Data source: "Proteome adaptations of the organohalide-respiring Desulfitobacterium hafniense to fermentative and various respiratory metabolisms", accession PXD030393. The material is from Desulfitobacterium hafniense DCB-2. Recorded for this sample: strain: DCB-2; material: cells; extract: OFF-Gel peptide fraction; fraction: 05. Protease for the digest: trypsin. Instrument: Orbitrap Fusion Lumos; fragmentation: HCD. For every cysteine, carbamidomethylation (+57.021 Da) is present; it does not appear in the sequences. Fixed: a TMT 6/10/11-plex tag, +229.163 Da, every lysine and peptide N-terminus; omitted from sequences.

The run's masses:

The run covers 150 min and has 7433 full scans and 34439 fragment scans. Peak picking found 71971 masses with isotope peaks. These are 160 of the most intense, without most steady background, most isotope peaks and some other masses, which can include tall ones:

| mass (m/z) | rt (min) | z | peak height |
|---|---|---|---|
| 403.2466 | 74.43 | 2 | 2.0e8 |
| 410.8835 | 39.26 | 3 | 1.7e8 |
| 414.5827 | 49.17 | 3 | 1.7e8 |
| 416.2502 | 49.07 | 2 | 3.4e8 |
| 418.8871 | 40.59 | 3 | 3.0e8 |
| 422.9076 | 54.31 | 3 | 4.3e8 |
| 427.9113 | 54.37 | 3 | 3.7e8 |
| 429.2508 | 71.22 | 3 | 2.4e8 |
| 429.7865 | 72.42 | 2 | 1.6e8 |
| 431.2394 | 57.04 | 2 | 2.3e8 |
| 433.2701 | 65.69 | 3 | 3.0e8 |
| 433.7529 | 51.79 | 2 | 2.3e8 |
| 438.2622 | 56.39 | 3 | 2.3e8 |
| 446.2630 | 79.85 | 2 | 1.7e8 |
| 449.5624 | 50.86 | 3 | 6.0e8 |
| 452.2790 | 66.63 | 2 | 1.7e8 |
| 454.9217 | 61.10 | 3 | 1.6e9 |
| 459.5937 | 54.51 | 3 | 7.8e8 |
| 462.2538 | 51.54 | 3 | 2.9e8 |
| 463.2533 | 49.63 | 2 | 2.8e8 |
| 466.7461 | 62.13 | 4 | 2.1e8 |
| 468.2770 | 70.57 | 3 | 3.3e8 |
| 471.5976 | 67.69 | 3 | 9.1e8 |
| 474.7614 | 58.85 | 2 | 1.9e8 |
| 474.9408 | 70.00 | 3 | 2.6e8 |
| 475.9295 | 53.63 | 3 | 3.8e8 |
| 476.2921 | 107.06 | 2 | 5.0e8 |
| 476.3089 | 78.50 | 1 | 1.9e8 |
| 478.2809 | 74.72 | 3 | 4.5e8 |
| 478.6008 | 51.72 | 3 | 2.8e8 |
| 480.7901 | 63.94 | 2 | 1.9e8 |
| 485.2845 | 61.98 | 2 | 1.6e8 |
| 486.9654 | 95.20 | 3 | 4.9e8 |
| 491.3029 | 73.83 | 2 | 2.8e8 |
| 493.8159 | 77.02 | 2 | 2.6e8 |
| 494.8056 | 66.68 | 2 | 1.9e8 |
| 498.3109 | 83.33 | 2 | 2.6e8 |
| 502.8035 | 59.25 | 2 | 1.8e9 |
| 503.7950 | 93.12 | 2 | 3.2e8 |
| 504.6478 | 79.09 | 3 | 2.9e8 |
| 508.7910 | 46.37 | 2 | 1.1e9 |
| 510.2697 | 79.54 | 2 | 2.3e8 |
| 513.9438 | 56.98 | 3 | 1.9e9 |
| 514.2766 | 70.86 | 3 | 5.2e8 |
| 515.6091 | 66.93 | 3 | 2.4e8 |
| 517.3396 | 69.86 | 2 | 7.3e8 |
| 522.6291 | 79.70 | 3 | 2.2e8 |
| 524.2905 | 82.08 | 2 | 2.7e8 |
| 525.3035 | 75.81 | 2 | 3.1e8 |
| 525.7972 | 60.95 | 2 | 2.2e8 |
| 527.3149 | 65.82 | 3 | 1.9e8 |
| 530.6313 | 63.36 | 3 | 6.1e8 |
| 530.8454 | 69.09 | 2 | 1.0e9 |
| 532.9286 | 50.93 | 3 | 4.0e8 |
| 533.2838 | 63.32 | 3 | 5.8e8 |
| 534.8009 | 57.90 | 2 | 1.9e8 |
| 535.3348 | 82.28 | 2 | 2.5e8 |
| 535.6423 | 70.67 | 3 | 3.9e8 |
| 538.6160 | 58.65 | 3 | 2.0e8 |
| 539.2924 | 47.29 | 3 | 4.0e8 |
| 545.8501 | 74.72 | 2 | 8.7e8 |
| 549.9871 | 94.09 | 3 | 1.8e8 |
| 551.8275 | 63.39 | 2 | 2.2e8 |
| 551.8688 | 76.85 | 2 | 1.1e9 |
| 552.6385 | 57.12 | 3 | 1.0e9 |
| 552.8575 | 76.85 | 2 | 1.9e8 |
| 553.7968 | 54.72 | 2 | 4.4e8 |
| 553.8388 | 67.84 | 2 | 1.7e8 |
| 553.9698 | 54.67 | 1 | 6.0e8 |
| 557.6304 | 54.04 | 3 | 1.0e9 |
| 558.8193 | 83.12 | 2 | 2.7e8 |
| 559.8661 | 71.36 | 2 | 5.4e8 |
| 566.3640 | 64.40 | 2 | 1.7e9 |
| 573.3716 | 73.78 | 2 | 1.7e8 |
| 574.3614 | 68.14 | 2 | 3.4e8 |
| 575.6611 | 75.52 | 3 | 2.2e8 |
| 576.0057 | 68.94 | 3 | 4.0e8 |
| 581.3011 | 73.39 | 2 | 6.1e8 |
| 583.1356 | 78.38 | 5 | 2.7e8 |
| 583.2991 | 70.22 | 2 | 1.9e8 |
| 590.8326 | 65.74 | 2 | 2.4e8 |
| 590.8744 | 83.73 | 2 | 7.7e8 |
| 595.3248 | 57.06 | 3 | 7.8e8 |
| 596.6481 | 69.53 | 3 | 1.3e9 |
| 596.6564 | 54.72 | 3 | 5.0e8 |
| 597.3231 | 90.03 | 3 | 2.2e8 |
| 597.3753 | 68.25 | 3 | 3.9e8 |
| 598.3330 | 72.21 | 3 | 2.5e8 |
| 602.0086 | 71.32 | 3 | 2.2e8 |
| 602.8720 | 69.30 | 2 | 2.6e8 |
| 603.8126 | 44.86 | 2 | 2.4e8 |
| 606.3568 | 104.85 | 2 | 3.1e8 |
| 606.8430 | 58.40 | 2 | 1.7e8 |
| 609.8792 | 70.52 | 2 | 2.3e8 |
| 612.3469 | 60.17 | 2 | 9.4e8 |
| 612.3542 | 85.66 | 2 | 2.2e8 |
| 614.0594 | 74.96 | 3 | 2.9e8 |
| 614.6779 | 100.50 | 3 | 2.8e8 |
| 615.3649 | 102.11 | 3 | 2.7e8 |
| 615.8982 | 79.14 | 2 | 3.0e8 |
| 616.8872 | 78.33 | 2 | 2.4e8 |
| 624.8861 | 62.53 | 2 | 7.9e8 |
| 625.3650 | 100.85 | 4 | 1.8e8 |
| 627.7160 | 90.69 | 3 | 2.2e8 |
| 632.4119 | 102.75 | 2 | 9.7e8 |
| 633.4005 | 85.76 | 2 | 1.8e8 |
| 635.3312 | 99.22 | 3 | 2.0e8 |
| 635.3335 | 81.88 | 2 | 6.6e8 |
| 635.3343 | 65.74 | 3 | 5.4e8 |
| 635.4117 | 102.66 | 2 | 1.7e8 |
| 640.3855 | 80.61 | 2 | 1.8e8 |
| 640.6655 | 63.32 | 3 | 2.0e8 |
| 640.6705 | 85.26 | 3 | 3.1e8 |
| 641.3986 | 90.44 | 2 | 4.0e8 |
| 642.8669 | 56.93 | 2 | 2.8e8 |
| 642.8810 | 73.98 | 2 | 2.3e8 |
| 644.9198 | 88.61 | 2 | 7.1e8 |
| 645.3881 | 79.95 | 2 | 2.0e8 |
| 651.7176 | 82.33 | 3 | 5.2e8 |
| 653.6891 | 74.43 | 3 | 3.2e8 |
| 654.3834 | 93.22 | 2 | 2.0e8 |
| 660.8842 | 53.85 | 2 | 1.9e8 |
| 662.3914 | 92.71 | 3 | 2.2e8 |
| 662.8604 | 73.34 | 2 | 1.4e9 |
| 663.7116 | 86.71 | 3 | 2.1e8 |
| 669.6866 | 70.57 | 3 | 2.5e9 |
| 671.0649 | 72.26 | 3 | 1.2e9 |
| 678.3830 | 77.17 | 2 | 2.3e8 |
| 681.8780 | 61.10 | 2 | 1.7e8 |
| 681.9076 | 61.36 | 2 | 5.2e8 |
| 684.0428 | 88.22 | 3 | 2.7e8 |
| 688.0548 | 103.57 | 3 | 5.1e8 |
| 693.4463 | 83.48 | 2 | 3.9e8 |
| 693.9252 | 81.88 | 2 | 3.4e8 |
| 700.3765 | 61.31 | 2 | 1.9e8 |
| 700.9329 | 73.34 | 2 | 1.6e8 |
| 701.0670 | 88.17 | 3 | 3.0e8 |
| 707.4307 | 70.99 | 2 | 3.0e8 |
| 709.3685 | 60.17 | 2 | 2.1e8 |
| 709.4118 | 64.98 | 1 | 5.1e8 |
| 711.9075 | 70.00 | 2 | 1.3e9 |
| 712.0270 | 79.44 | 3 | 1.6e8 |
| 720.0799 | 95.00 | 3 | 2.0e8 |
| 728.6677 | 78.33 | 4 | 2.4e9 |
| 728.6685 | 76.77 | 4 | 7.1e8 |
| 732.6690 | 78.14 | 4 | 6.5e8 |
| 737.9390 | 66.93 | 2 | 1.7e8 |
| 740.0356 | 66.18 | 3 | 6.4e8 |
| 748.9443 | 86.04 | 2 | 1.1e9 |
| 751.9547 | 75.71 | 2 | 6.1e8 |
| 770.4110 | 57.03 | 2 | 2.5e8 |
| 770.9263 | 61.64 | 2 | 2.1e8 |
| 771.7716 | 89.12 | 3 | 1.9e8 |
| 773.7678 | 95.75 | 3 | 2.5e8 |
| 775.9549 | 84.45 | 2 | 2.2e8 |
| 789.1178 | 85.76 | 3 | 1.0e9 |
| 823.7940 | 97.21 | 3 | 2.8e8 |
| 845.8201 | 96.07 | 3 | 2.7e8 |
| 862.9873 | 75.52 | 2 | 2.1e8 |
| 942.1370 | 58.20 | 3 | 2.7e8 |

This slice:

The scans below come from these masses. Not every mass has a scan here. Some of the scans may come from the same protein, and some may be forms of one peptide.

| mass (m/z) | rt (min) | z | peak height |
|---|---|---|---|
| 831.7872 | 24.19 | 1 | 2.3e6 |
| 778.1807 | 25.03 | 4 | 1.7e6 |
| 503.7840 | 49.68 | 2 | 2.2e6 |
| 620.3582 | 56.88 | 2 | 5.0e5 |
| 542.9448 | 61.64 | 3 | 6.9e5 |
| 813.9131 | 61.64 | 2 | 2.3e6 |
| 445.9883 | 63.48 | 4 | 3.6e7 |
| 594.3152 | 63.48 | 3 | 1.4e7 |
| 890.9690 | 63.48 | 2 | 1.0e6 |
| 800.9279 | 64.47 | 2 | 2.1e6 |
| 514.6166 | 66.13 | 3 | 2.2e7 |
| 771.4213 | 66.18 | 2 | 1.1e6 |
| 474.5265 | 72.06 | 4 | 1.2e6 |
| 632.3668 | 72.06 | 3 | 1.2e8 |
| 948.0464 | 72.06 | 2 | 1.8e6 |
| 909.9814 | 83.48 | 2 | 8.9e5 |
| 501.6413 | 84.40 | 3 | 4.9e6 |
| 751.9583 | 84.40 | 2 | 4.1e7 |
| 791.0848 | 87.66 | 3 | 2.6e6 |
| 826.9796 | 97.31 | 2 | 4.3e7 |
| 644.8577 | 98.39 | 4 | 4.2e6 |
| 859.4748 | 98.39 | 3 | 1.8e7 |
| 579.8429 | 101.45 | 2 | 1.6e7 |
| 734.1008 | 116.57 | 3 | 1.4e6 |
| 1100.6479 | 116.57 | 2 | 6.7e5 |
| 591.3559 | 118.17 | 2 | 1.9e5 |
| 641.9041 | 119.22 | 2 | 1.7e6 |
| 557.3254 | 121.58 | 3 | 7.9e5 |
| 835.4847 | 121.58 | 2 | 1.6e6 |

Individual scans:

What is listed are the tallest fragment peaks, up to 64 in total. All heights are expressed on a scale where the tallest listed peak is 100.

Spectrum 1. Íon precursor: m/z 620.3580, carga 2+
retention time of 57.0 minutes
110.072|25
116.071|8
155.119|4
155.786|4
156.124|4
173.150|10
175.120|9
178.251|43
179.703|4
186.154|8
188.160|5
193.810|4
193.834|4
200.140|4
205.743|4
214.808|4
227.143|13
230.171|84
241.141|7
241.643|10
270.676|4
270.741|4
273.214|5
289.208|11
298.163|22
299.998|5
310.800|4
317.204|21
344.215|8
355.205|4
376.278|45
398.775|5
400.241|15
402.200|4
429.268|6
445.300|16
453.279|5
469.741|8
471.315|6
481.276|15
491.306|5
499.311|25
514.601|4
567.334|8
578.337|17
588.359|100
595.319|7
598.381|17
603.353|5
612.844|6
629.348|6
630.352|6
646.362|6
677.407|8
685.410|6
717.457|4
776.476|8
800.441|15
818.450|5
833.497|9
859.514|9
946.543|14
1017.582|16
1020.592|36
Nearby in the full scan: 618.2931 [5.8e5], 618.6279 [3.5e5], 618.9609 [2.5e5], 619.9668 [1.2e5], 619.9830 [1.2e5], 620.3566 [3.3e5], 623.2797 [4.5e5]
Assignment: SM[Oxidation]VVSDK - very likely
Annotated peaks:
y1: 376.278
y2: 491.306
y3: 578.337
y4: 677.407
y5: 776.476
b1: 317.204
y6-CH4SO: 859.514
b2-CH4SO: 400.241
b3-CH4SO: 499.311
b4-CH4SO: 598.381
b5-CH4SO: 685.410
b6-CH4SO: 800.441
a1: 289.208
precursor-CH4SO²⁺: 588.359
cleaved tag: 230.171

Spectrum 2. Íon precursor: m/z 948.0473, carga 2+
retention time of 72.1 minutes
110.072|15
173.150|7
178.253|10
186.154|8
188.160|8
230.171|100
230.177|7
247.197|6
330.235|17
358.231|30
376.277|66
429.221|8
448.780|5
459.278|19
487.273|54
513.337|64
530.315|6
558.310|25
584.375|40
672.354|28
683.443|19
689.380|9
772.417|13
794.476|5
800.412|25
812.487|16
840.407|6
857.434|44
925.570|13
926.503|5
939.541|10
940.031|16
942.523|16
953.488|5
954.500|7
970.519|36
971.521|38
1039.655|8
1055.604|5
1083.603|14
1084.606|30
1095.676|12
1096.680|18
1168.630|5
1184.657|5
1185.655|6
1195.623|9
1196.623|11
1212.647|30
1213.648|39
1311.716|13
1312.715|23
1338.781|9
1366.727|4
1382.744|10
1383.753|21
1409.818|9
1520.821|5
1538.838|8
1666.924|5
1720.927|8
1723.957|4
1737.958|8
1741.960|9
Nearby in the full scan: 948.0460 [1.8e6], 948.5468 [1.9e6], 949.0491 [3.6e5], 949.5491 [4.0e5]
Assignment: QEANQGLIEVAHK - near certain
Annotated peaks:
y1: 376.277
y2: 513.337
y3: 584.375
y4: 683.443
y5: 812.487
y6: 925.570
y8: 1095.676
b1: 358.231
b2: 487.273
b3: 558.310
b4: 672.354
b5: 800.412
b6: 857.434
b7: 970.519
b8: 1083.603
b9: 1212.647
b10: 1311.716
b11: 1382.744
y5-H2O: 794.476
y12-NH3: 1520.821
b6-NH3: 840.407
b7-NH3: 953.488
b9-NH3: 1195.623
a1: 330.235
a2: 459.278
a3: 530.315
a5: 772.417
a7: 942.523
a8: 1055.604
a9: 1184.657
imm H: 110.072
cleaved tag: 230.171
b7 M+1: 971.521
a9 M+1: 1185.655
b9-NH3 M+1: 1196.623
b9 M+1: 1213.648

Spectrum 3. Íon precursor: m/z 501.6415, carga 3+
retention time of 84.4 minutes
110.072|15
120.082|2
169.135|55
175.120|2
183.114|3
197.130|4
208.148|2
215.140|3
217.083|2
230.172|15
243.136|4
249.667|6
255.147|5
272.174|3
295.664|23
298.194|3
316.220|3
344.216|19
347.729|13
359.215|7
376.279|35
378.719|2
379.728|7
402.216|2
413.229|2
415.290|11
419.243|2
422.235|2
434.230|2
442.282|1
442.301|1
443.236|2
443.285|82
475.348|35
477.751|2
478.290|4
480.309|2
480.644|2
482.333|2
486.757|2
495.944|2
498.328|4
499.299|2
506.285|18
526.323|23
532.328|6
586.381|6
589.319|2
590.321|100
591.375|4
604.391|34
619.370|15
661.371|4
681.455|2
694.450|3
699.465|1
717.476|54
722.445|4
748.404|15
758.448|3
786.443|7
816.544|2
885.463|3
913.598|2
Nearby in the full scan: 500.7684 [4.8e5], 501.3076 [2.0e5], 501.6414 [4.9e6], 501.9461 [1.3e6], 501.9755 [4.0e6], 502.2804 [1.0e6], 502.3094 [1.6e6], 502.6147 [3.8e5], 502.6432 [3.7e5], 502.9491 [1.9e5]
Assignment: NVM[Oxidation]PVLEVK - near certain
Annotated peaks:
y1: 376.279
y2: 475.348
y3: 604.391
y4: 717.476
y5: 816.544
y6: 913.598
b1: 344.216
b2: 443.285
b3: 590.321
b5: 786.443
y3-H2O: 586.381
y4-H2O: 699.465
b3-CH4SO: 526.323
b5-CH4SO: 722.445
a1: 316.220
a2: 415.290
a5: 758.448
precursor-CH4SO³⁺: 480.309
int PV-CO: 169.135
int PV: 197.130
int LE-CO: 215.140
int LE: 243.136
int VM[Oxidation]PV: 443.236
cleaved tag: 230.172
precursor-CH4SO³⁺ M+1: 480.644
Likely co-fragmented peptide: EFIHSEIFPR, 3+, precursor 501.95. Ions: y1 175.120, y2 272.174, y3 419.243, b2 506.285, y4 532.328, b3 619.370, y5 661.371, y6 748.404, y7 885.463

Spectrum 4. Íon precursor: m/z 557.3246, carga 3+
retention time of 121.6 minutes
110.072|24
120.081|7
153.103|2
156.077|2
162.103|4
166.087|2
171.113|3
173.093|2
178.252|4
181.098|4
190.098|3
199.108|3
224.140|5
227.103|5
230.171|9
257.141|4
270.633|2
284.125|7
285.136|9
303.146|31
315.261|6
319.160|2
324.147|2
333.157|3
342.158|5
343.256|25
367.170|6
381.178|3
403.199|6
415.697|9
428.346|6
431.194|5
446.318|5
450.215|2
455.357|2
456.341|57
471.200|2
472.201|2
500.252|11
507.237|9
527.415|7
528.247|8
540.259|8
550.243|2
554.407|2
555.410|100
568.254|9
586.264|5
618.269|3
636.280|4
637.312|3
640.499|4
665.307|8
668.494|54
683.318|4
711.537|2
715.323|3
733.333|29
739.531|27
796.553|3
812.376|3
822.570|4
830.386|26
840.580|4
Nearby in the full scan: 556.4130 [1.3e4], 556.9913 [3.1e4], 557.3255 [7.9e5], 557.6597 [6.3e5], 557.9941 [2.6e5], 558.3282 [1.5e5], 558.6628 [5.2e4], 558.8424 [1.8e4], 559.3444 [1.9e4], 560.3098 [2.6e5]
Assignment: LIVIATPPEGFHF - near certain
Annotated peaks:
y1: 166.087
y2: 303.146
y3: 450.215
y4: 507.237
y5: 636.280
y6: 733.333
y6²⁺: 367.170
y7: 830.386
y7²⁺: 415.697
b1: 343.256
b2: 456.341
b3: 555.410
b4: 668.494
b5: 739.531
b6: 840.580
y2-H2O: 285.136
y5-H2O: 618.269
y6-H2O: 715.323
y7-H2O: 812.376
b6-H2O: 822.570
a1: 315.261
a2: 428.346
a3: 527.415
a4: 640.499
a5: 711.537
int TP-CO: 171.113
int AT: 173.093
int TP-H2O: 181.098
int TP: 199.108
int PE: 227.103
int PEG: 284.125
int GFH: 342.158
int PPEG: 381.178
int PEGF: 431.194
int EGFH: 471.200
int PPEGF: 528.247
int PEGFH: 568.254
int PPEGFH: 665.307
imm H: 110.072
imm F: 120.081
cleaved tag: 230.171

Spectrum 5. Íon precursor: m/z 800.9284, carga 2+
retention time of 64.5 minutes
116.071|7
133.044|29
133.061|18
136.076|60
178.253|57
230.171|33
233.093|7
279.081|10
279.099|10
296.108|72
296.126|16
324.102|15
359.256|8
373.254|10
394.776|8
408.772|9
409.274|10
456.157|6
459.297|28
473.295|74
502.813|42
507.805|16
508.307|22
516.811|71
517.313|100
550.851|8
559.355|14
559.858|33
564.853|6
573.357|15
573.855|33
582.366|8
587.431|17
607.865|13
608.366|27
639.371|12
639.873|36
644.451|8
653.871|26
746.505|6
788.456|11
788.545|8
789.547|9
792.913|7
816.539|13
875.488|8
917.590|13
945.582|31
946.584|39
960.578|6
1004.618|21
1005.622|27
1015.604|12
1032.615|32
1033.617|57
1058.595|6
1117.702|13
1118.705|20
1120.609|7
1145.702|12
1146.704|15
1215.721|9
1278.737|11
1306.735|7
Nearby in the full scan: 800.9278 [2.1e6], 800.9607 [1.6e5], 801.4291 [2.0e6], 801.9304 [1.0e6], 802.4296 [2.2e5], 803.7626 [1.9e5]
Assignment: KGTAESICYN - near certain
Annotated peaks:
y1: 133.061
y2: 296.126
y3: 456.157
b1: 587.431
b2: 644.451
b4: 816.539
b5: 945.582
b5²⁺: 473.295
b6: 1032.615
b6²⁺: 516.811
b7: 1145.702
b7²⁺: 573.357
y2-NH3: 279.099
b6-H2O²⁺: 507.805
a4: 788.545
a5: 917.590
a6: 1004.618
a7: 1117.702
imm C(cam): 133.044
imm Y: 136.076
cleaved tag: 230.171
b7 M+1: 1146.704

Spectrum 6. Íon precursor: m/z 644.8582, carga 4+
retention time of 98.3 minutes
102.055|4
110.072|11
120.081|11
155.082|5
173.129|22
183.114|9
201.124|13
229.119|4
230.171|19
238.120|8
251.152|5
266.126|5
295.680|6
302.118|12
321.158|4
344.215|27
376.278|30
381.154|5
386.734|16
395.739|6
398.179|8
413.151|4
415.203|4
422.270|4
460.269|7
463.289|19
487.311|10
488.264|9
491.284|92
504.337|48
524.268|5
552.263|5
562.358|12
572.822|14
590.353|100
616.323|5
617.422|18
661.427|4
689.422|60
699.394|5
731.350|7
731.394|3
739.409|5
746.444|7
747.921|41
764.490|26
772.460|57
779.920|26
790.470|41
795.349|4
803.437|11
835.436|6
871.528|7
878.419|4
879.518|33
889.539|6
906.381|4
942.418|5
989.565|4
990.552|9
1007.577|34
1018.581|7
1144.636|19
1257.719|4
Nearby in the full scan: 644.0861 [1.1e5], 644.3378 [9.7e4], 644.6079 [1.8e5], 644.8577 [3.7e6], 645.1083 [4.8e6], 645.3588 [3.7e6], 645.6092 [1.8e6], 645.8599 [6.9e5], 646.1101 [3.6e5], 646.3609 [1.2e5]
Assignment: NFVVTVEPGM[Oxidation]LHQDFIQK - near certain
Annotated peaks:
y1: 376.278
y2: 504.337
y3: 617.422
y4: 764.490
y5: 879.518
y6: 1007.577
y7: 1144.636
y7²⁺: 572.822
y8: 1257.719
y10²⁺: 731.394
y11²⁺: 779.920
b1: 344.215
b2: 491.284
b3: 590.353
b4: 689.422
b5: 790.470
b6: 889.539
b7: 1018.581
y2-NH3: 487.311
y6-H2O: 989.565
y6-NH3: 990.552
y10-CH4SO²⁺: 699.394
y11-CH4SO²⁺: 747.921
y12-H2O²⁺: 835.436
b5-H2O: 772.460
b6-H2O: 871.528
a2: 463.289
a3: 562.358
a4: 661.427
int PG: 155.082
int VT-CO: 173.129
int VT-H2O: 183.114
int VT: 201.124
int VE: 229.119
int LH: 251.152
int HQ: 266.126
int PGM[Oxidation]: 302.118
int HQD: 381.154
int PGM[Oxidation]L: 415.203
int PGM[Oxidation]LH: 552.263
imm E: 102.055
imm H: 110.072
imm F: 120.081
cleaved tag: 230.171

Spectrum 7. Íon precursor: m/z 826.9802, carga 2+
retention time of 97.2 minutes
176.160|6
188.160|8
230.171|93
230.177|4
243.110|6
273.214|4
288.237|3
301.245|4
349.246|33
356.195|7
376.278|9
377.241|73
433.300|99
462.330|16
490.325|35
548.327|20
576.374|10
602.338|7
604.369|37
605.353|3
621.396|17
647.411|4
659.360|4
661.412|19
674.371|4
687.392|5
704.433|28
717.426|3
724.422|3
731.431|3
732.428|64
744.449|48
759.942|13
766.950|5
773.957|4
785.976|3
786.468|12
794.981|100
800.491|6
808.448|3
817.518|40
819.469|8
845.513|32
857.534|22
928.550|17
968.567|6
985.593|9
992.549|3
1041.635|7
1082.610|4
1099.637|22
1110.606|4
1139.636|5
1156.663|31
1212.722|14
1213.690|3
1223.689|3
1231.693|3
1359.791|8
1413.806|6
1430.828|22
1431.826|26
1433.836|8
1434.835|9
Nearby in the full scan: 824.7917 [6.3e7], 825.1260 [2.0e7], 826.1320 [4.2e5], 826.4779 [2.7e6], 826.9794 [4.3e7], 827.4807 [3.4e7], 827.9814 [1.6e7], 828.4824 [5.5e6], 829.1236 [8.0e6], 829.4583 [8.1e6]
Assignment: FINQIM[Oxidation]LDGK - near certain
Annotated peaks:
y1: 376.278
y2: 433.300
y3: 548.327
y4: 661.412
y5: 808.448
b1: 377.241
b2: 490.325
b3: 604.369
b4: 732.428
b5: 845.513
b6: 992.549
y5-CH4SO: 744.449
y6-CH4SO: 857.534
y7-CH4SO: 985.593
y8-CH4SO: 1099.637
y9-CH4SO: 1212.722
b6-CH4SO: 928.550
b7-CH4SO: 1041.635
b8-CH4SO: 1156.663
b9-CH4SO: 1213.690
a1: 349.246
a2: 462.330
a3: 576.374
a4: 704.433
a5: 817.518
precursor-CH4SO²⁺: 794.981
int INQ: 356.195
cleaved tag: 230.171

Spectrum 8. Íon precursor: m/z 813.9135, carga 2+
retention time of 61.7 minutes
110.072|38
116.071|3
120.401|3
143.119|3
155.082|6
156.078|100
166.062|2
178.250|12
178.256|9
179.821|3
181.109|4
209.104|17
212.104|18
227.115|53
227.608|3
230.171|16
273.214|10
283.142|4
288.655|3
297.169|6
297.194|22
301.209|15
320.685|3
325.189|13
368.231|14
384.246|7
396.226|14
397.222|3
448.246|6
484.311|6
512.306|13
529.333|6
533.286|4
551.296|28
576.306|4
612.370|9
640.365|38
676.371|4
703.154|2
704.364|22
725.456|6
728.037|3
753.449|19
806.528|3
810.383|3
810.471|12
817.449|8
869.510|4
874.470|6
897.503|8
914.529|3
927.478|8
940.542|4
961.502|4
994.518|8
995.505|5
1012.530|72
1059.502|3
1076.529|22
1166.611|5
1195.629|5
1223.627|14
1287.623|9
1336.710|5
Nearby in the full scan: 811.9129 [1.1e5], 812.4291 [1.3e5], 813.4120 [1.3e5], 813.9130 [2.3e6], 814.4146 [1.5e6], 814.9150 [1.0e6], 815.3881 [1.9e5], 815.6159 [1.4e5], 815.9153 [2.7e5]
Assignment: AM[Oxidation]QQIGSDPGGIAH - near certain
Annotated peaks:
y1: 156.078
y2: 227.115
y4: 397.222
y6: 551.296
y9: 810.383
b1: 301.209
b2: 448.246
b3: 576.306
b4: 704.364
b5: 817.449
b6: 874.470
b7: 961.502
b8: 1076.529
b11: 1287.623
y2-H2O: 209.104
b2-CH4SO: 384.246
b3-CH4SO: 512.306
b4-CH4SO: 640.365
b5-CH4SO: 753.449
b6-CH4SO: 810.471
b7-CH4SO: 897.503
b8-CH4SO: 1012.530
b8-NH3: 1059.502
b10-CH4SO: 1166.611
b11-CH4SO: 1223.627
b12-CH4SO: 1336.710
a1: 273.214
a4: 676.371
int PG: 155.082
int PGG: 212.104
int PGGI: 325.189
int PGGIA: 396.226
imm H: 110.072
cleaved tag: 230.171

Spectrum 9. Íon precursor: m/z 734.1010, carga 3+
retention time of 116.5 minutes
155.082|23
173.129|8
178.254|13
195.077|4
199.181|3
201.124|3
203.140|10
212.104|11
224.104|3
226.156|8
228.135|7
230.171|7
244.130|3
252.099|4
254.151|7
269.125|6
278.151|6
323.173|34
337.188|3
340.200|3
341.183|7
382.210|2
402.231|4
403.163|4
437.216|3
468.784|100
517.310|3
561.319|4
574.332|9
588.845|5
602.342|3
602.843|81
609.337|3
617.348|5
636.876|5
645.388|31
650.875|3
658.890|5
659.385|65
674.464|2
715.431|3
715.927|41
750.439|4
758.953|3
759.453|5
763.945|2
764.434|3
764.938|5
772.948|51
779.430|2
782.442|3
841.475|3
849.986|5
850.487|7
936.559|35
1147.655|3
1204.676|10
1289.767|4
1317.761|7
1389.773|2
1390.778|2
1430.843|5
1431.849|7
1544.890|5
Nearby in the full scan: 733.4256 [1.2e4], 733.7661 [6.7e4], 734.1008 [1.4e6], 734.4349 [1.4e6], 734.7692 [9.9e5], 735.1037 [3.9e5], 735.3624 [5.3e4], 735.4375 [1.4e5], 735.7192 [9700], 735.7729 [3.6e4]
Assignment: SKFDPNGILNPGVSLLA - near certain
Annotated peaks:
y2: 203.140
b2: 674.464
b4: 936.559
b4²⁺: 468.784
b5²⁺: 517.310
b6: 1147.655
b6²⁺: 574.332
b7: 1204.676
b7²⁺: 602.843
b8: 1317.761
b8²⁺: 659.385
b9: 1430.843
b9²⁺: 715.927
b10: 1544.890
b10²⁺: 772.948
b12²⁺: 849.986
b8-NH3²⁺: 650.875
b10-H2O²⁺: 763.945
b10-NH3²⁺: 764.434
b12-NH3²⁺: 841.475
a8: 1289.767
int PG: 155.082
int SL-CO: 173.129
int SL: 201.124
int PN: 212.104
int LN: 228.135
int GVS: 244.130
int PGV: 254.151
int PNG: 269.125
int PGVS: 341.183
int PNGI: 382.210
int PNGILN: 609.337
cleaved tag: 230.171
b10-NH3²⁺ M+1: 764.938
b12²⁺ M+1: 850.487
b9 M+1: 1431.849

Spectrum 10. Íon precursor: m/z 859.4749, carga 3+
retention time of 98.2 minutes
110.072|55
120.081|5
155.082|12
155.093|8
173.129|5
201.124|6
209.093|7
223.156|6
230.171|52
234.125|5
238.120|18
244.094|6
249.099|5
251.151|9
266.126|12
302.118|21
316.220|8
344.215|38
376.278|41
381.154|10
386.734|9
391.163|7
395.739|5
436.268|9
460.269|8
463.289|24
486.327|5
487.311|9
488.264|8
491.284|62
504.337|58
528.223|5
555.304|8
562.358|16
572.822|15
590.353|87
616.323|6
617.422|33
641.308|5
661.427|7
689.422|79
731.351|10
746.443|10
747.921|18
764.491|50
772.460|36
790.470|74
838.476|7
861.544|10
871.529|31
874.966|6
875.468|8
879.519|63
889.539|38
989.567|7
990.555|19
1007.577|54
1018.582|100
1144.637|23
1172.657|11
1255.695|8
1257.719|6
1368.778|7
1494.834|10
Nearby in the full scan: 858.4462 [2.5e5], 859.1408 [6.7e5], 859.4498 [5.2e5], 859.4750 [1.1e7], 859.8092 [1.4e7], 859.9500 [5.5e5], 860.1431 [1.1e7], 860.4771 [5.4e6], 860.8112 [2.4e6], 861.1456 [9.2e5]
Same neutral mass as scan 6, in a different charge state and at about the same time. The peaks in common include that scan's y2, y3, y4, y5, y6, y7, y7²⁺ and y8.
Assignment: NFVVTVEPGM[Oxidation]LHQDFIQK - near certain
Annotated peaks:
y1: 376.278
y2: 504.337
y3: 617.422
y4: 764.491
y5: 879.519
y6: 1007.577
y7: 1144.637
y7²⁺: 572.822
y8: 1257.719
b1: 344.215
b2: 491.284
b3: 590.353
b4: 689.422
b5: 790.470
b6: 889.539
b7: 1018.582
b9: 1172.657
y2-H2O: 486.327
y2-NH3: 487.311
y6-H2O: 989.567
y6-NH3: 990.555
y11-CH4SO: 1494.834
b5-H2O: 772.460
b6-H2O: 871.529
b10-CH4SO: 1255.695
b11-CH4SO: 1368.778
a1: 316.220
a2: 463.289
a3: 562.358
a4: 661.427
a6: 861.544
int PG: 155.082
int VT-CO: 173.129
int VT: 201.124
int LH-CO: 223.156
int QD: 244.094
int LH: 251.151
int HQ: 266.126
int PGM[Oxidation]: 302.118
int HQD: 381.154
int QDF: 391.163
int HQDF: 528.223
imm H: 110.072
imm F: 120.081
cleaved tag: 230.171

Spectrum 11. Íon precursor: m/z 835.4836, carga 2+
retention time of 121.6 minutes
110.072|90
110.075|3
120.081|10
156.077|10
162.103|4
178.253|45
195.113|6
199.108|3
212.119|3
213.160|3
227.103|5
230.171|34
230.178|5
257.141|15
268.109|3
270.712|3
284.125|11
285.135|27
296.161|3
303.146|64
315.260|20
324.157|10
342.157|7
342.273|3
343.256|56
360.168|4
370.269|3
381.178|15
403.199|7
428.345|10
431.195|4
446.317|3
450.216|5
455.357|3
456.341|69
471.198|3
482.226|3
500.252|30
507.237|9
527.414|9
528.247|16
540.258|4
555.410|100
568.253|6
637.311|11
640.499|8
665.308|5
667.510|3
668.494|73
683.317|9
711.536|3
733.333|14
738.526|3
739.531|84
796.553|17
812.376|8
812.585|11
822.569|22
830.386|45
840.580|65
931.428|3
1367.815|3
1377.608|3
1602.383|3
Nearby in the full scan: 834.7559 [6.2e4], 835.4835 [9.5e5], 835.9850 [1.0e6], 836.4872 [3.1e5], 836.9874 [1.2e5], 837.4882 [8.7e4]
Same neutral mass as scan 4, at another charge and at about the same time. The peaks in common include that scan's b4, b5, b6, y2, y3, y4, y6 and y7.
Assignment: LIVIATPPEGFHF - near certain
Annotated peaks:
y2: 303.146
y3: 450.216
y4: 507.237
y6: 733.333
y7: 830.386
y8: 931.428
b1: 343.256
b2: 456.341
b3: 555.410
b4: 668.494
b5: 739.531
b6: 840.580
b11: 1367.815
y2-H2O: 285.135
y7-H2O: 812.376
b6-H2O: 822.569
a1: 315.260
a2: 428.345
a3: 527.414
a4: 640.499
a5: 711.536
a6: 812.585
int PP: 195.113
int TP: 199.108
int IV: 213.160
int PE: 227.103
int PEG: 284.125
int TPP: 296.161
int PPE: 324.157
int GFH: 342.157
int PPEG: 381.178
int PEGF: 431.195
int EGFH: 471.198
int PPEGF: 528.247
int PEGFH: 568.253
int PPEGFH: 665.308
imm H: 110.072
imm F: 120.081
cleaved tag: 230.171

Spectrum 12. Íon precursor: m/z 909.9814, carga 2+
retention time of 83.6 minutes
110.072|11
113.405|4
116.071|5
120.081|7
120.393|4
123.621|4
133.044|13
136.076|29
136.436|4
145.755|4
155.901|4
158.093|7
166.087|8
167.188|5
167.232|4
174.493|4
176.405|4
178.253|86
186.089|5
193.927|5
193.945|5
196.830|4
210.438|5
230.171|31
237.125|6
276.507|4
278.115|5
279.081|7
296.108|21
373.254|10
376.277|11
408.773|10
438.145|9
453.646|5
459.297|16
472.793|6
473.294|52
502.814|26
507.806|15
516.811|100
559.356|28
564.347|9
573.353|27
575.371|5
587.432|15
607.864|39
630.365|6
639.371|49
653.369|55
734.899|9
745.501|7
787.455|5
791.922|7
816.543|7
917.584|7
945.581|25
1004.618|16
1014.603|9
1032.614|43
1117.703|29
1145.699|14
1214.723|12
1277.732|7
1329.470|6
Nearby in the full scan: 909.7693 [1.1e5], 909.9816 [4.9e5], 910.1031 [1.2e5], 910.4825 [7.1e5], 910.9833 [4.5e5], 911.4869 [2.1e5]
Compared with scan 5, this peptide measures about 218.11 Da heavier. Shared peaks include that scan's b1, b4, b5, b6, b6²⁺, b7 and b7²⁺.
Assignment: KGTAESICYNAF - near certain
Annotated peaks:
y1: 166.087
y2: 237.125
b1: 587.432
b3: 745.501
b4: 816.543
b5: 945.581
b6: 1032.614
b6²⁺: 516.811
b7: 1145.699
b7²⁺: 573.353
b8²⁺: 653.369
b9²⁺: 734.899
b10²⁺: 791.922
b6-H2O: 1014.603
b6-H2O²⁺: 507.806
b7-H2O²⁺: 564.347
a5: 917.584
a6: 1004.618
a7: 1117.703
int CYN: 438.145
imm F: 120.081
imm C(cam): 133.044
imm Y: 136.076
cleaved tag: 230.171

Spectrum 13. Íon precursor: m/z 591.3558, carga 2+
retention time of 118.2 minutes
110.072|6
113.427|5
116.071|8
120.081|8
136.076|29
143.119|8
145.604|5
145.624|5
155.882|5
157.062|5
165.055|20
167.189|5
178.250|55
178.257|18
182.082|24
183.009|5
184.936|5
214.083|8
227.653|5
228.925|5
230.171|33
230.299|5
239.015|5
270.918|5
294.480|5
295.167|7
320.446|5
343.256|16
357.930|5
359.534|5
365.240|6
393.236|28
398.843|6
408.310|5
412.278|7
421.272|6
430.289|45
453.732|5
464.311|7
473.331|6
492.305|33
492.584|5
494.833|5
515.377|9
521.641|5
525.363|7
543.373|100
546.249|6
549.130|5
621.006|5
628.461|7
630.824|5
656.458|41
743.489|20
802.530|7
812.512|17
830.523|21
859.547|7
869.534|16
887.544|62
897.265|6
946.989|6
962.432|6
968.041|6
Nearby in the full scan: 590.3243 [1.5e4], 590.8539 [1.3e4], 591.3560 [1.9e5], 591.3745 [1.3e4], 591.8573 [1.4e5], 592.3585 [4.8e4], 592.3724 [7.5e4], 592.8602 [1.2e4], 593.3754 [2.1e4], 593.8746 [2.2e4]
Assignment: LSLISSGLY - near certain
Annotated peaks:
y1: 182.082
y2: 295.167
b1: 343.256
b2: 430.289
b3: 543.373
b4: 656.458
b5: 743.489
b6: 830.523
b7: 887.544
b2-H2O: 412.278
b3-H2O: 525.363
b6-H2O: 812.512
b7-H2O: 869.534
a3: 515.377
a4: 628.461
a6: 802.530
a7: 859.547
imm Y: 136.076
cleaved tag: 230.171

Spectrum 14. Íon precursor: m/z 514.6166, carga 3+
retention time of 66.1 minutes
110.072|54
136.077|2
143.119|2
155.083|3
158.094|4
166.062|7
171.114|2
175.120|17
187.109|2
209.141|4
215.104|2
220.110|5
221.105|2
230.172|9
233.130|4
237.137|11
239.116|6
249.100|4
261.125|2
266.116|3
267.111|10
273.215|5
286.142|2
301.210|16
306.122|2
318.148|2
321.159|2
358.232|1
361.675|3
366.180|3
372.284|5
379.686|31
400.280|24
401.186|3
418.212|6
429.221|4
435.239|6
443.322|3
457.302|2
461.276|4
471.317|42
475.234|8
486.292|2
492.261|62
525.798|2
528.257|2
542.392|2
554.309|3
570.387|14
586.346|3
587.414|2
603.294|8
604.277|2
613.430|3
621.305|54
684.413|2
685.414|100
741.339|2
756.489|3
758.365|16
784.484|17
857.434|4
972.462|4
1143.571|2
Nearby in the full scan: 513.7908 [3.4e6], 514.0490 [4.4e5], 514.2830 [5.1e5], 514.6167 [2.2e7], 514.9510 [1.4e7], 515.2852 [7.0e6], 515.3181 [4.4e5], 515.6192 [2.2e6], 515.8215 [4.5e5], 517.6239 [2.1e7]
Assignment: AVAVDVHEGPYR - near certain
Annotated peaks:
y1: 175.120
y3: 435.239
y4: 492.261
y5: 621.305
y6: 758.365
y6²⁺: 379.686
y7: 857.434
y7²⁺: 429.221
y8: 972.462
b1: 301.210
b2: 400.280
b3: 471.317
b4: 570.387
b5: 685.414
b6: 784.484
b7²⁺: 461.276
b8²⁺: 525.798
b9²⁺: 554.309
y1-NH3: 158.094
y2-NH3: 321.159
y3-NH3: 418.212
y4-NH3: 475.234
y5-H2O: 603.294
y5-NH3: 604.277
y6-NH3: 741.339
a1: 273.215
a2: 372.284
a3: 443.322
a4: 542.392
a6: 756.489
int VA-CO: 143.119
int GP: 155.083
int VA: 171.114
int VD-CO: 187.109
int VH-CO: 209.141
int VD: 215.104
int PY-CO: 233.130
int VH: 237.137
int HE-CO: 239.116
int HE-H2O: 249.100
int PY: 261.125
int HE: 267.111
int AVD: 286.142
int GPY: 318.148
int VHE: 366.180
imm H: 110.072
imm Y: 136.077
cleaved tag: 230.172

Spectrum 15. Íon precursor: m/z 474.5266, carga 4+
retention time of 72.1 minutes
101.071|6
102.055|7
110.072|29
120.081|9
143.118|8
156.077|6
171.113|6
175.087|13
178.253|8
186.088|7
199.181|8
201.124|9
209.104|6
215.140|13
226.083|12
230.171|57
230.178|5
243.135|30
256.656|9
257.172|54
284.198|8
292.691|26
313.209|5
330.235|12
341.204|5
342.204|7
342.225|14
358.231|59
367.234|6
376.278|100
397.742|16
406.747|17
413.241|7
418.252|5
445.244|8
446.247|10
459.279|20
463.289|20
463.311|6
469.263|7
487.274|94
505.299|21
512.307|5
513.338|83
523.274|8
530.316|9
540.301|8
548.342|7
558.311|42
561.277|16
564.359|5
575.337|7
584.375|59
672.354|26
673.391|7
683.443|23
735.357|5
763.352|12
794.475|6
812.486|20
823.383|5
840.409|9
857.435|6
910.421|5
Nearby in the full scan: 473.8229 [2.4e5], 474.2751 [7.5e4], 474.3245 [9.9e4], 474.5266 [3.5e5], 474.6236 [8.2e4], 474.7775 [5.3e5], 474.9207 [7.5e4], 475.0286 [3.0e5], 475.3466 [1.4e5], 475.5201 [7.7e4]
Same neutral mass as scan 2, in a different charge state and at about the same time. Shared peaks include that scan's b3, b4, b6, y1, y2, y3, y4 and y5.
Assignment: QEANQGLIEVAHK - near certain
Annotated peaks:
y1: 376.278
y2: 513.338
y2²⁺: 257.172
y3: 584.375
y3²⁺: 292.691
y4: 683.443
y4²⁺: 342.225
y5: 812.486
y5²⁺: 406.747
y6²⁺: 463.289
y8²⁺: 548.342
b1: 358.231
b2: 487.274
b3: 558.311
b4: 672.354
b6: 857.435
y5-H2O: 794.475
y5-H2O²⁺: 397.742
b2-H2O: 469.263
b3-H2O: 540.301
b6-NH3: 840.409
a1: 330.235
a2: 459.279
a3: 530.316
int GL-CO: 143.118
int GL: 171.113
int AN: 186.088
int AH: 209.104
int IE-CO: 215.140
int IE: 243.135
int GLI: 284.198
int IEV: 342.204
int GLIE: 413.241
imm Q: 101.071
imm E: 102.055
imm H: 110.072
cleaved tag: 230.171

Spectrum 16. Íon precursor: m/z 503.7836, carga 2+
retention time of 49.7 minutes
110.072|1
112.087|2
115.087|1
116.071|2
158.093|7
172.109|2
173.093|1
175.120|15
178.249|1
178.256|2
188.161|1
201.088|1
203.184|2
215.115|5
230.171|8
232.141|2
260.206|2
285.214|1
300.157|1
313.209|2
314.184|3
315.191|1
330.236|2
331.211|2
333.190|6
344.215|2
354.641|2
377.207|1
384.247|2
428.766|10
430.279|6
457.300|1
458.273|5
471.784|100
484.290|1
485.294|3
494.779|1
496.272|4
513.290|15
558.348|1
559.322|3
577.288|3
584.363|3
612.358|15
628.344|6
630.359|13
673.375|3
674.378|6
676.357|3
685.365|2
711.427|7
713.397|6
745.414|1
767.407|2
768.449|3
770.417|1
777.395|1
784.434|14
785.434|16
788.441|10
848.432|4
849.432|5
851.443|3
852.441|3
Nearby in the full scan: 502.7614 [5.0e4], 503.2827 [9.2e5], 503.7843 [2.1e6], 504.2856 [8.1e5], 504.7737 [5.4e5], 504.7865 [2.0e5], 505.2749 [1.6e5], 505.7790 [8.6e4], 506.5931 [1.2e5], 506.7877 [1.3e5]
Assignment: M[Oxidation]AEVVGR - near certain
Annotated peaks:
y1: 175.120
y2: 232.141
y3: 331.211
y4: 430.279
y5: 559.322
y6: 630.359
b1: 377.207
b3: 577.288
b4: 676.357
y1-NH3: 158.093
y2-NH3: 215.115
y3-NH3: 314.184
b2-CH4SO: 384.247
b3-CH4SO: 513.290
b4-CH4SO: 612.358
b5-CH4SO: 711.427
b6-CH4SO: 768.449
precursor-CH4SO²⁺: 471.784
precursor-H2O²⁺: 494.779
int AEV: 300.157
imm R-NH3: 112.087
cleaved tag: 230.171

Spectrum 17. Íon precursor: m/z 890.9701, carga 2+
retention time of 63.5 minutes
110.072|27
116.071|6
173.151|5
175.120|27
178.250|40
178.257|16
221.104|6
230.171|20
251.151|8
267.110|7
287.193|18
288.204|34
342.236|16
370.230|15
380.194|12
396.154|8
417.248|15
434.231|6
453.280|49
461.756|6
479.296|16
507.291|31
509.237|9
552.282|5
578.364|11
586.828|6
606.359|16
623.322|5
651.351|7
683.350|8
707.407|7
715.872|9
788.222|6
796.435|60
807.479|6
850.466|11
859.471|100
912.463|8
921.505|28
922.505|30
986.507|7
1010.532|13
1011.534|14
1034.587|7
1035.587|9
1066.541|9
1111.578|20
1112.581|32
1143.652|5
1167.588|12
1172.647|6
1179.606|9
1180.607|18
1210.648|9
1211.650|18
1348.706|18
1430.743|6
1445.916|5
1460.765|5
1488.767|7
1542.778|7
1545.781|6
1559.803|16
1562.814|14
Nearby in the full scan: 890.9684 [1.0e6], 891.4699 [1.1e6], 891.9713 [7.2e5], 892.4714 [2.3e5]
Assignment: GM[Oxidation]HVTVDIHEEIR - near certain
Annotated peaks:
y1: 175.120
y2: 288.204
y3: 417.248
y5: 683.350
y6: 796.435
y8: 1010.532
y9: 1111.578
y10: 1210.648
b1: 287.193
b2: 434.231
y12-CH4SO: 1430.743
b2-CH4SO: 370.230
b3-CH4SO: 507.291
b4-CH4SO: 606.359
b5-CH4SO: 707.407
b7-CH4SO: 921.505
b8-CH4SO: 1034.587
int IHE: 380.194
int HEE: 396.154
int IHEE: 509.237
imm H: 110.072
cleaved tag: 230.171
b7-CH4SO M+1: 922.505
y8 M+1: 1011.534
b8-CH4SO M+1: 1035.587

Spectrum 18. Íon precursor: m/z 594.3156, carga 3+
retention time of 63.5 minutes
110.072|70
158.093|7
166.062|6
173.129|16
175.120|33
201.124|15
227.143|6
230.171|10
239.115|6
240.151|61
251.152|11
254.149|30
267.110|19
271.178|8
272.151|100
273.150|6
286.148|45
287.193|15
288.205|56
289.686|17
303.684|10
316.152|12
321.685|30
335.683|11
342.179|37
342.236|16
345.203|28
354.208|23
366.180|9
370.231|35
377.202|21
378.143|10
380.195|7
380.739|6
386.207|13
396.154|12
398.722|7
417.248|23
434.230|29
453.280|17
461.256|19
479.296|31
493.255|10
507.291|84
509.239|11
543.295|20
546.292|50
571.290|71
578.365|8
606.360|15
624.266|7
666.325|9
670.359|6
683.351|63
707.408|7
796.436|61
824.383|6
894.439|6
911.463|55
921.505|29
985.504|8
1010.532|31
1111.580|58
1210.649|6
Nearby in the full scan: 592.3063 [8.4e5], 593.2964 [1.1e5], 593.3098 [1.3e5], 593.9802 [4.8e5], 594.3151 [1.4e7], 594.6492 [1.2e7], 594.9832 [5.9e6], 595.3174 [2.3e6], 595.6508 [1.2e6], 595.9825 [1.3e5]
Same neutral mass as scan 17, at another charge and at about the same time. The peaks in common include scan 17's y1, y2, y3, y5, y6, y8, y9 and y10.
Assignment: GM[Oxidation]HVTVDIHEEIR - near certain
Annotated peaks:
y1: 175.120
y2: 288.205
y3: 417.248
y4: 546.292
y5: 683.351
y5²⁺: 342.179
y6: 796.436
y6²⁺: 398.722
y7: 911.463
y8: 1010.532
y9: 1111.580
y10: 1210.649
b1: 287.193
b2: 434.230
b3: 571.290
b3²⁺: 286.148
b4: 670.359
b4²⁺: 335.683
b5²⁺: 386.207
b7: 985.504
b7²⁺: 493.255
y1-NH3: 158.093
y2-NH3: 271.178
y5-NH3: 666.325
y7-NH3: 894.439
b2-CH4SO: 370.231
b3-CH4SO: 507.291
b4-CH4SO: 606.360
b5-CH4SO: 707.408
b5-H2O²⁺: 377.202
b7-CH4SO: 921.505
a3: 543.295
int VT-CO: 173.129
int VT: 201.124
int HE-CO: 239.115
int IH: 251.152
int HE: 267.110
int TVD: 316.152
int DIH: 366.180
int HEE-H2O: 378.143
int IHE: 380.195
int HEE: 396.154
int IHEE: 509.239
imm H: 110.072
cleaved tag: 230.171

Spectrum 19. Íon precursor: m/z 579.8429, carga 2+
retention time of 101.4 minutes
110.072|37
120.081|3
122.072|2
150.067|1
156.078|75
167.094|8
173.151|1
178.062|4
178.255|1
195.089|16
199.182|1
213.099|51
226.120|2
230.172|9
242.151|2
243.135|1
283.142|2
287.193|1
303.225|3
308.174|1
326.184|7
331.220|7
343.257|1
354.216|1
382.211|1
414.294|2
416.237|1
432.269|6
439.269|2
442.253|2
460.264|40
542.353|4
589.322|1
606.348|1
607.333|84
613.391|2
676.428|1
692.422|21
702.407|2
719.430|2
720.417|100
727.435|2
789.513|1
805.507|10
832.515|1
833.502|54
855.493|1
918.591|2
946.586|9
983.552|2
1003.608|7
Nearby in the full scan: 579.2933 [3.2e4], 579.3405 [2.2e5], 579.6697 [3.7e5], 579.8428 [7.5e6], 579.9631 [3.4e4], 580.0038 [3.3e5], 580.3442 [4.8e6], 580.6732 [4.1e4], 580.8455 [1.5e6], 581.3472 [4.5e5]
Assignment: TEFLLLGH - near certain
Annotated peaks:
y1: 156.078
y2: 213.099
y3: 326.184
y4: 439.269
b1: 331.220
b2: 460.264
b3: 607.333
b4: 720.417
b5: 833.502
b6: 946.586
b7: 1003.608
y2-H2O: 195.089
y3-H2O: 308.174
b2-H2O: 442.253
b3-H2O: 589.322
b4-H2O: 702.407
a1: 303.225
a2: 432.269
a4: 692.422
a5: 805.507
a6: 918.591
imm H: 110.072
imm F: 120.081
cleaved tag: 230.172

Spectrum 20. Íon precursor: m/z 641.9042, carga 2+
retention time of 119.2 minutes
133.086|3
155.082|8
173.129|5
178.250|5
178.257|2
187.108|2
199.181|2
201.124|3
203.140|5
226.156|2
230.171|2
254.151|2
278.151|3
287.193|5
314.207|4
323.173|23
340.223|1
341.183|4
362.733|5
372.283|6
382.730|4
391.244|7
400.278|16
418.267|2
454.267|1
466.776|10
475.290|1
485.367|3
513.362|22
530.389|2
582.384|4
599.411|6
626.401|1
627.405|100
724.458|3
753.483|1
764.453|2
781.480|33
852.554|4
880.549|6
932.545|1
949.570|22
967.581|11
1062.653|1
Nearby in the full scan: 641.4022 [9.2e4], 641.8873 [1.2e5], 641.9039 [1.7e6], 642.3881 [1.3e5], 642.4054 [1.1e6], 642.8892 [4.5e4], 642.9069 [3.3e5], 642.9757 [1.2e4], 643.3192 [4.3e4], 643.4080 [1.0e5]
Against scan 9, the neutral mass is about 917.49 Da lighter. Recurring here: that scan's y2. Shifted by that mass: that scan's b7 to 287.193 (b1 here), b8 to 400.278 (b2 here), b9 to 513.362 (b3 here), b10 to 627.405 (b4 here).
Assignment: GILNPGVSLLA - near certain
Annotated peaks:
y2: 203.140
b1: 287.193
b2: 400.278
b3: 513.362
b4: 627.405
b5: 724.458
b6: 781.480
b7: 880.549
b8: 967.581
b6-NH3: 764.453
b8-H2O: 949.570
b9-H2O: 1062.653
a2: 372.283
a3: 485.367
a4: 599.411
a6: 753.483
a7: 852.554
int PG: 155.082
int SL-CO: 173.129
int VS: 187.108
int SL: 201.124
int PGV: 254.151
int SLL: 314.207
int PGVS: 341.183
int PGVSL: 454.267
cleaved tag: 230.171

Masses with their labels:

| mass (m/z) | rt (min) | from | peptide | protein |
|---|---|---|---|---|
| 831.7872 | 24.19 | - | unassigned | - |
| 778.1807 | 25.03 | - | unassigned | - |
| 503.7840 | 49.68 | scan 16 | M[Oxidation]AEVVGR | Dihydropteroate synthase (B8FZD6) |
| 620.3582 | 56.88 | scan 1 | SM[Oxidation]VVSDK | Transcriptional regulator, LysR family (B8FXL5) |
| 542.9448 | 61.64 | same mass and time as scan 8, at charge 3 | AM[Oxidation]QQIGSDPGGIAH | Dihydropteroate synthase (B8FZD6) |
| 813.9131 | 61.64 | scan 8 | AM[Oxidation]QQIGSDPGGIAH | Dihydropteroate synthase (B8FZD6) |
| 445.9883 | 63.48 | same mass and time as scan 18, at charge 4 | GM[Oxidation]HVTVDIHEEIR | Cobalamin (Vitamin B12) biosynthesis CbiX protein (B8G240) |
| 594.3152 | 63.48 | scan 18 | GM[Oxidation]HVTVDIHEEIR | Cobalamin (Vitamin B12) biosynthesis CbiX protein (B8G240) |
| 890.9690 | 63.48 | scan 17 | GM[Oxidation]HVTVDIHEEIR | Cobalamin (Vitamin B12) biosynthesis CbiX protein (B8G240) |
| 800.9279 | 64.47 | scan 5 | KGTAESICYN | rpsG |
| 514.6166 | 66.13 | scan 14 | AVAVDVHEGPYR | SAM-dependent methyltransferase (B8FTY0) |
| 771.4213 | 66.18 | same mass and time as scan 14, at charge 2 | AVAVDVHEGPYR | SAM-dependent methyltransferase (B8FTY0) |
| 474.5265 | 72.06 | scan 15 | QEANQGLIEVAHK | Cobalamin (Vitamin B12) biosynthesis CbiX protein (B8G240) |
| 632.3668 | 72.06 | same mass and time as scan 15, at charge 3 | QEANQGLIEVAHK | Cobalamin (Vitamin B12) biosynthesis CbiX protein (B8G240) |
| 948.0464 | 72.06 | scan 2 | QEANQGLIEVAHK | Cobalamin (Vitamin B12) biosynthesis CbiX protein (B8G240) |
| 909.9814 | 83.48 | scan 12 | KGTAESICYNAF | rpsG |
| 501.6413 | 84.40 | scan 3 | NVM[Oxidation]PVLEVK | rpsG |
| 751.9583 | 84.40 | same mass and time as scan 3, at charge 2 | NVM[Oxidation]PVLEVK | rpsG |
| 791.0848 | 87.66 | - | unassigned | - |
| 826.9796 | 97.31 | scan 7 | FINQIM[Oxidation]LDGK | rpsG |
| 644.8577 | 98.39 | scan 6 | NFVVTVEPGM[Oxidation]LHQDFIQK | FAD linked oxidase domain protein (B8FVI6) |
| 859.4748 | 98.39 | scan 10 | NFVVTVEPGM[Oxidation]LHQDFIQK | FAD linked oxidase domain protein (B8FVI6) |
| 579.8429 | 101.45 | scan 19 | TEFLLLGH | Cobalamin (Vitamin B12) biosynthesis CbiX protein (B8G240) |
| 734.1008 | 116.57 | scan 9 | SKFDPNGILNPGVSLLA | FAD linked oxidase domain protein (B8FVI6) |
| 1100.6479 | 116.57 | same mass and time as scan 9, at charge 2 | SKFDPNGILNPGVSLLA | FAD linked oxidase domain protein (B8FVI6) |
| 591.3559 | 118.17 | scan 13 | LSLISSGLY | Transcriptional regulator, LysR family (B8FXL5) |
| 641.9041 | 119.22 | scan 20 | GILNPGVSLLA | FAD linked oxidase domain protein (B8FVI6) |
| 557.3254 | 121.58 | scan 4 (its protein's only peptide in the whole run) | LIVIATPPEGFHF | Transcriptional regulator, XRE family (B8FZM0) (rests on one peptide) |
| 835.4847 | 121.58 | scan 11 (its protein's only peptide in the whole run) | LIVIATPPEGFHF | Transcriptional regulator, XRE family (B8FZM0) (rests on one peptide) |

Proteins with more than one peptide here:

- Scans 1 and 13: 2 peptides of Transcriptional regulator, LysR family (Dhaf_4615, B8FXL5). These scans cover residues 217-225 and 235-241 of its 307 residues.
- Scans 2, 15, 17, 18 and 19: 3 peptides of Cobalamin (Vitamin B12) biosynthesis CbiX protein (Dhaf_1302, B8G240). These scans cover residues 3-10, 15-27 and 73-85 of its 122 residues.
- Scans 3, 5, 7 and 12: 4 peptides of Small ribosomal subunit protein uS7 (rpsG, B8G1W2). These scans cover residues 26-47 and 68-76 of its 156 residues.
- Scans 6, 9, 10 and 20: 3 peptides of FAD linked oxidase domain protein (Dhaf_4383, B8FVI6). These scans cover residues 93-110 and 414-430 of its 430 residues.
- Scans 8 and 16: 2 peptides of Dihydropteroate synthase (Dhaf_0151, B8FZD6). These scans cover residues 20-33 and 252-258 of its 407 residues.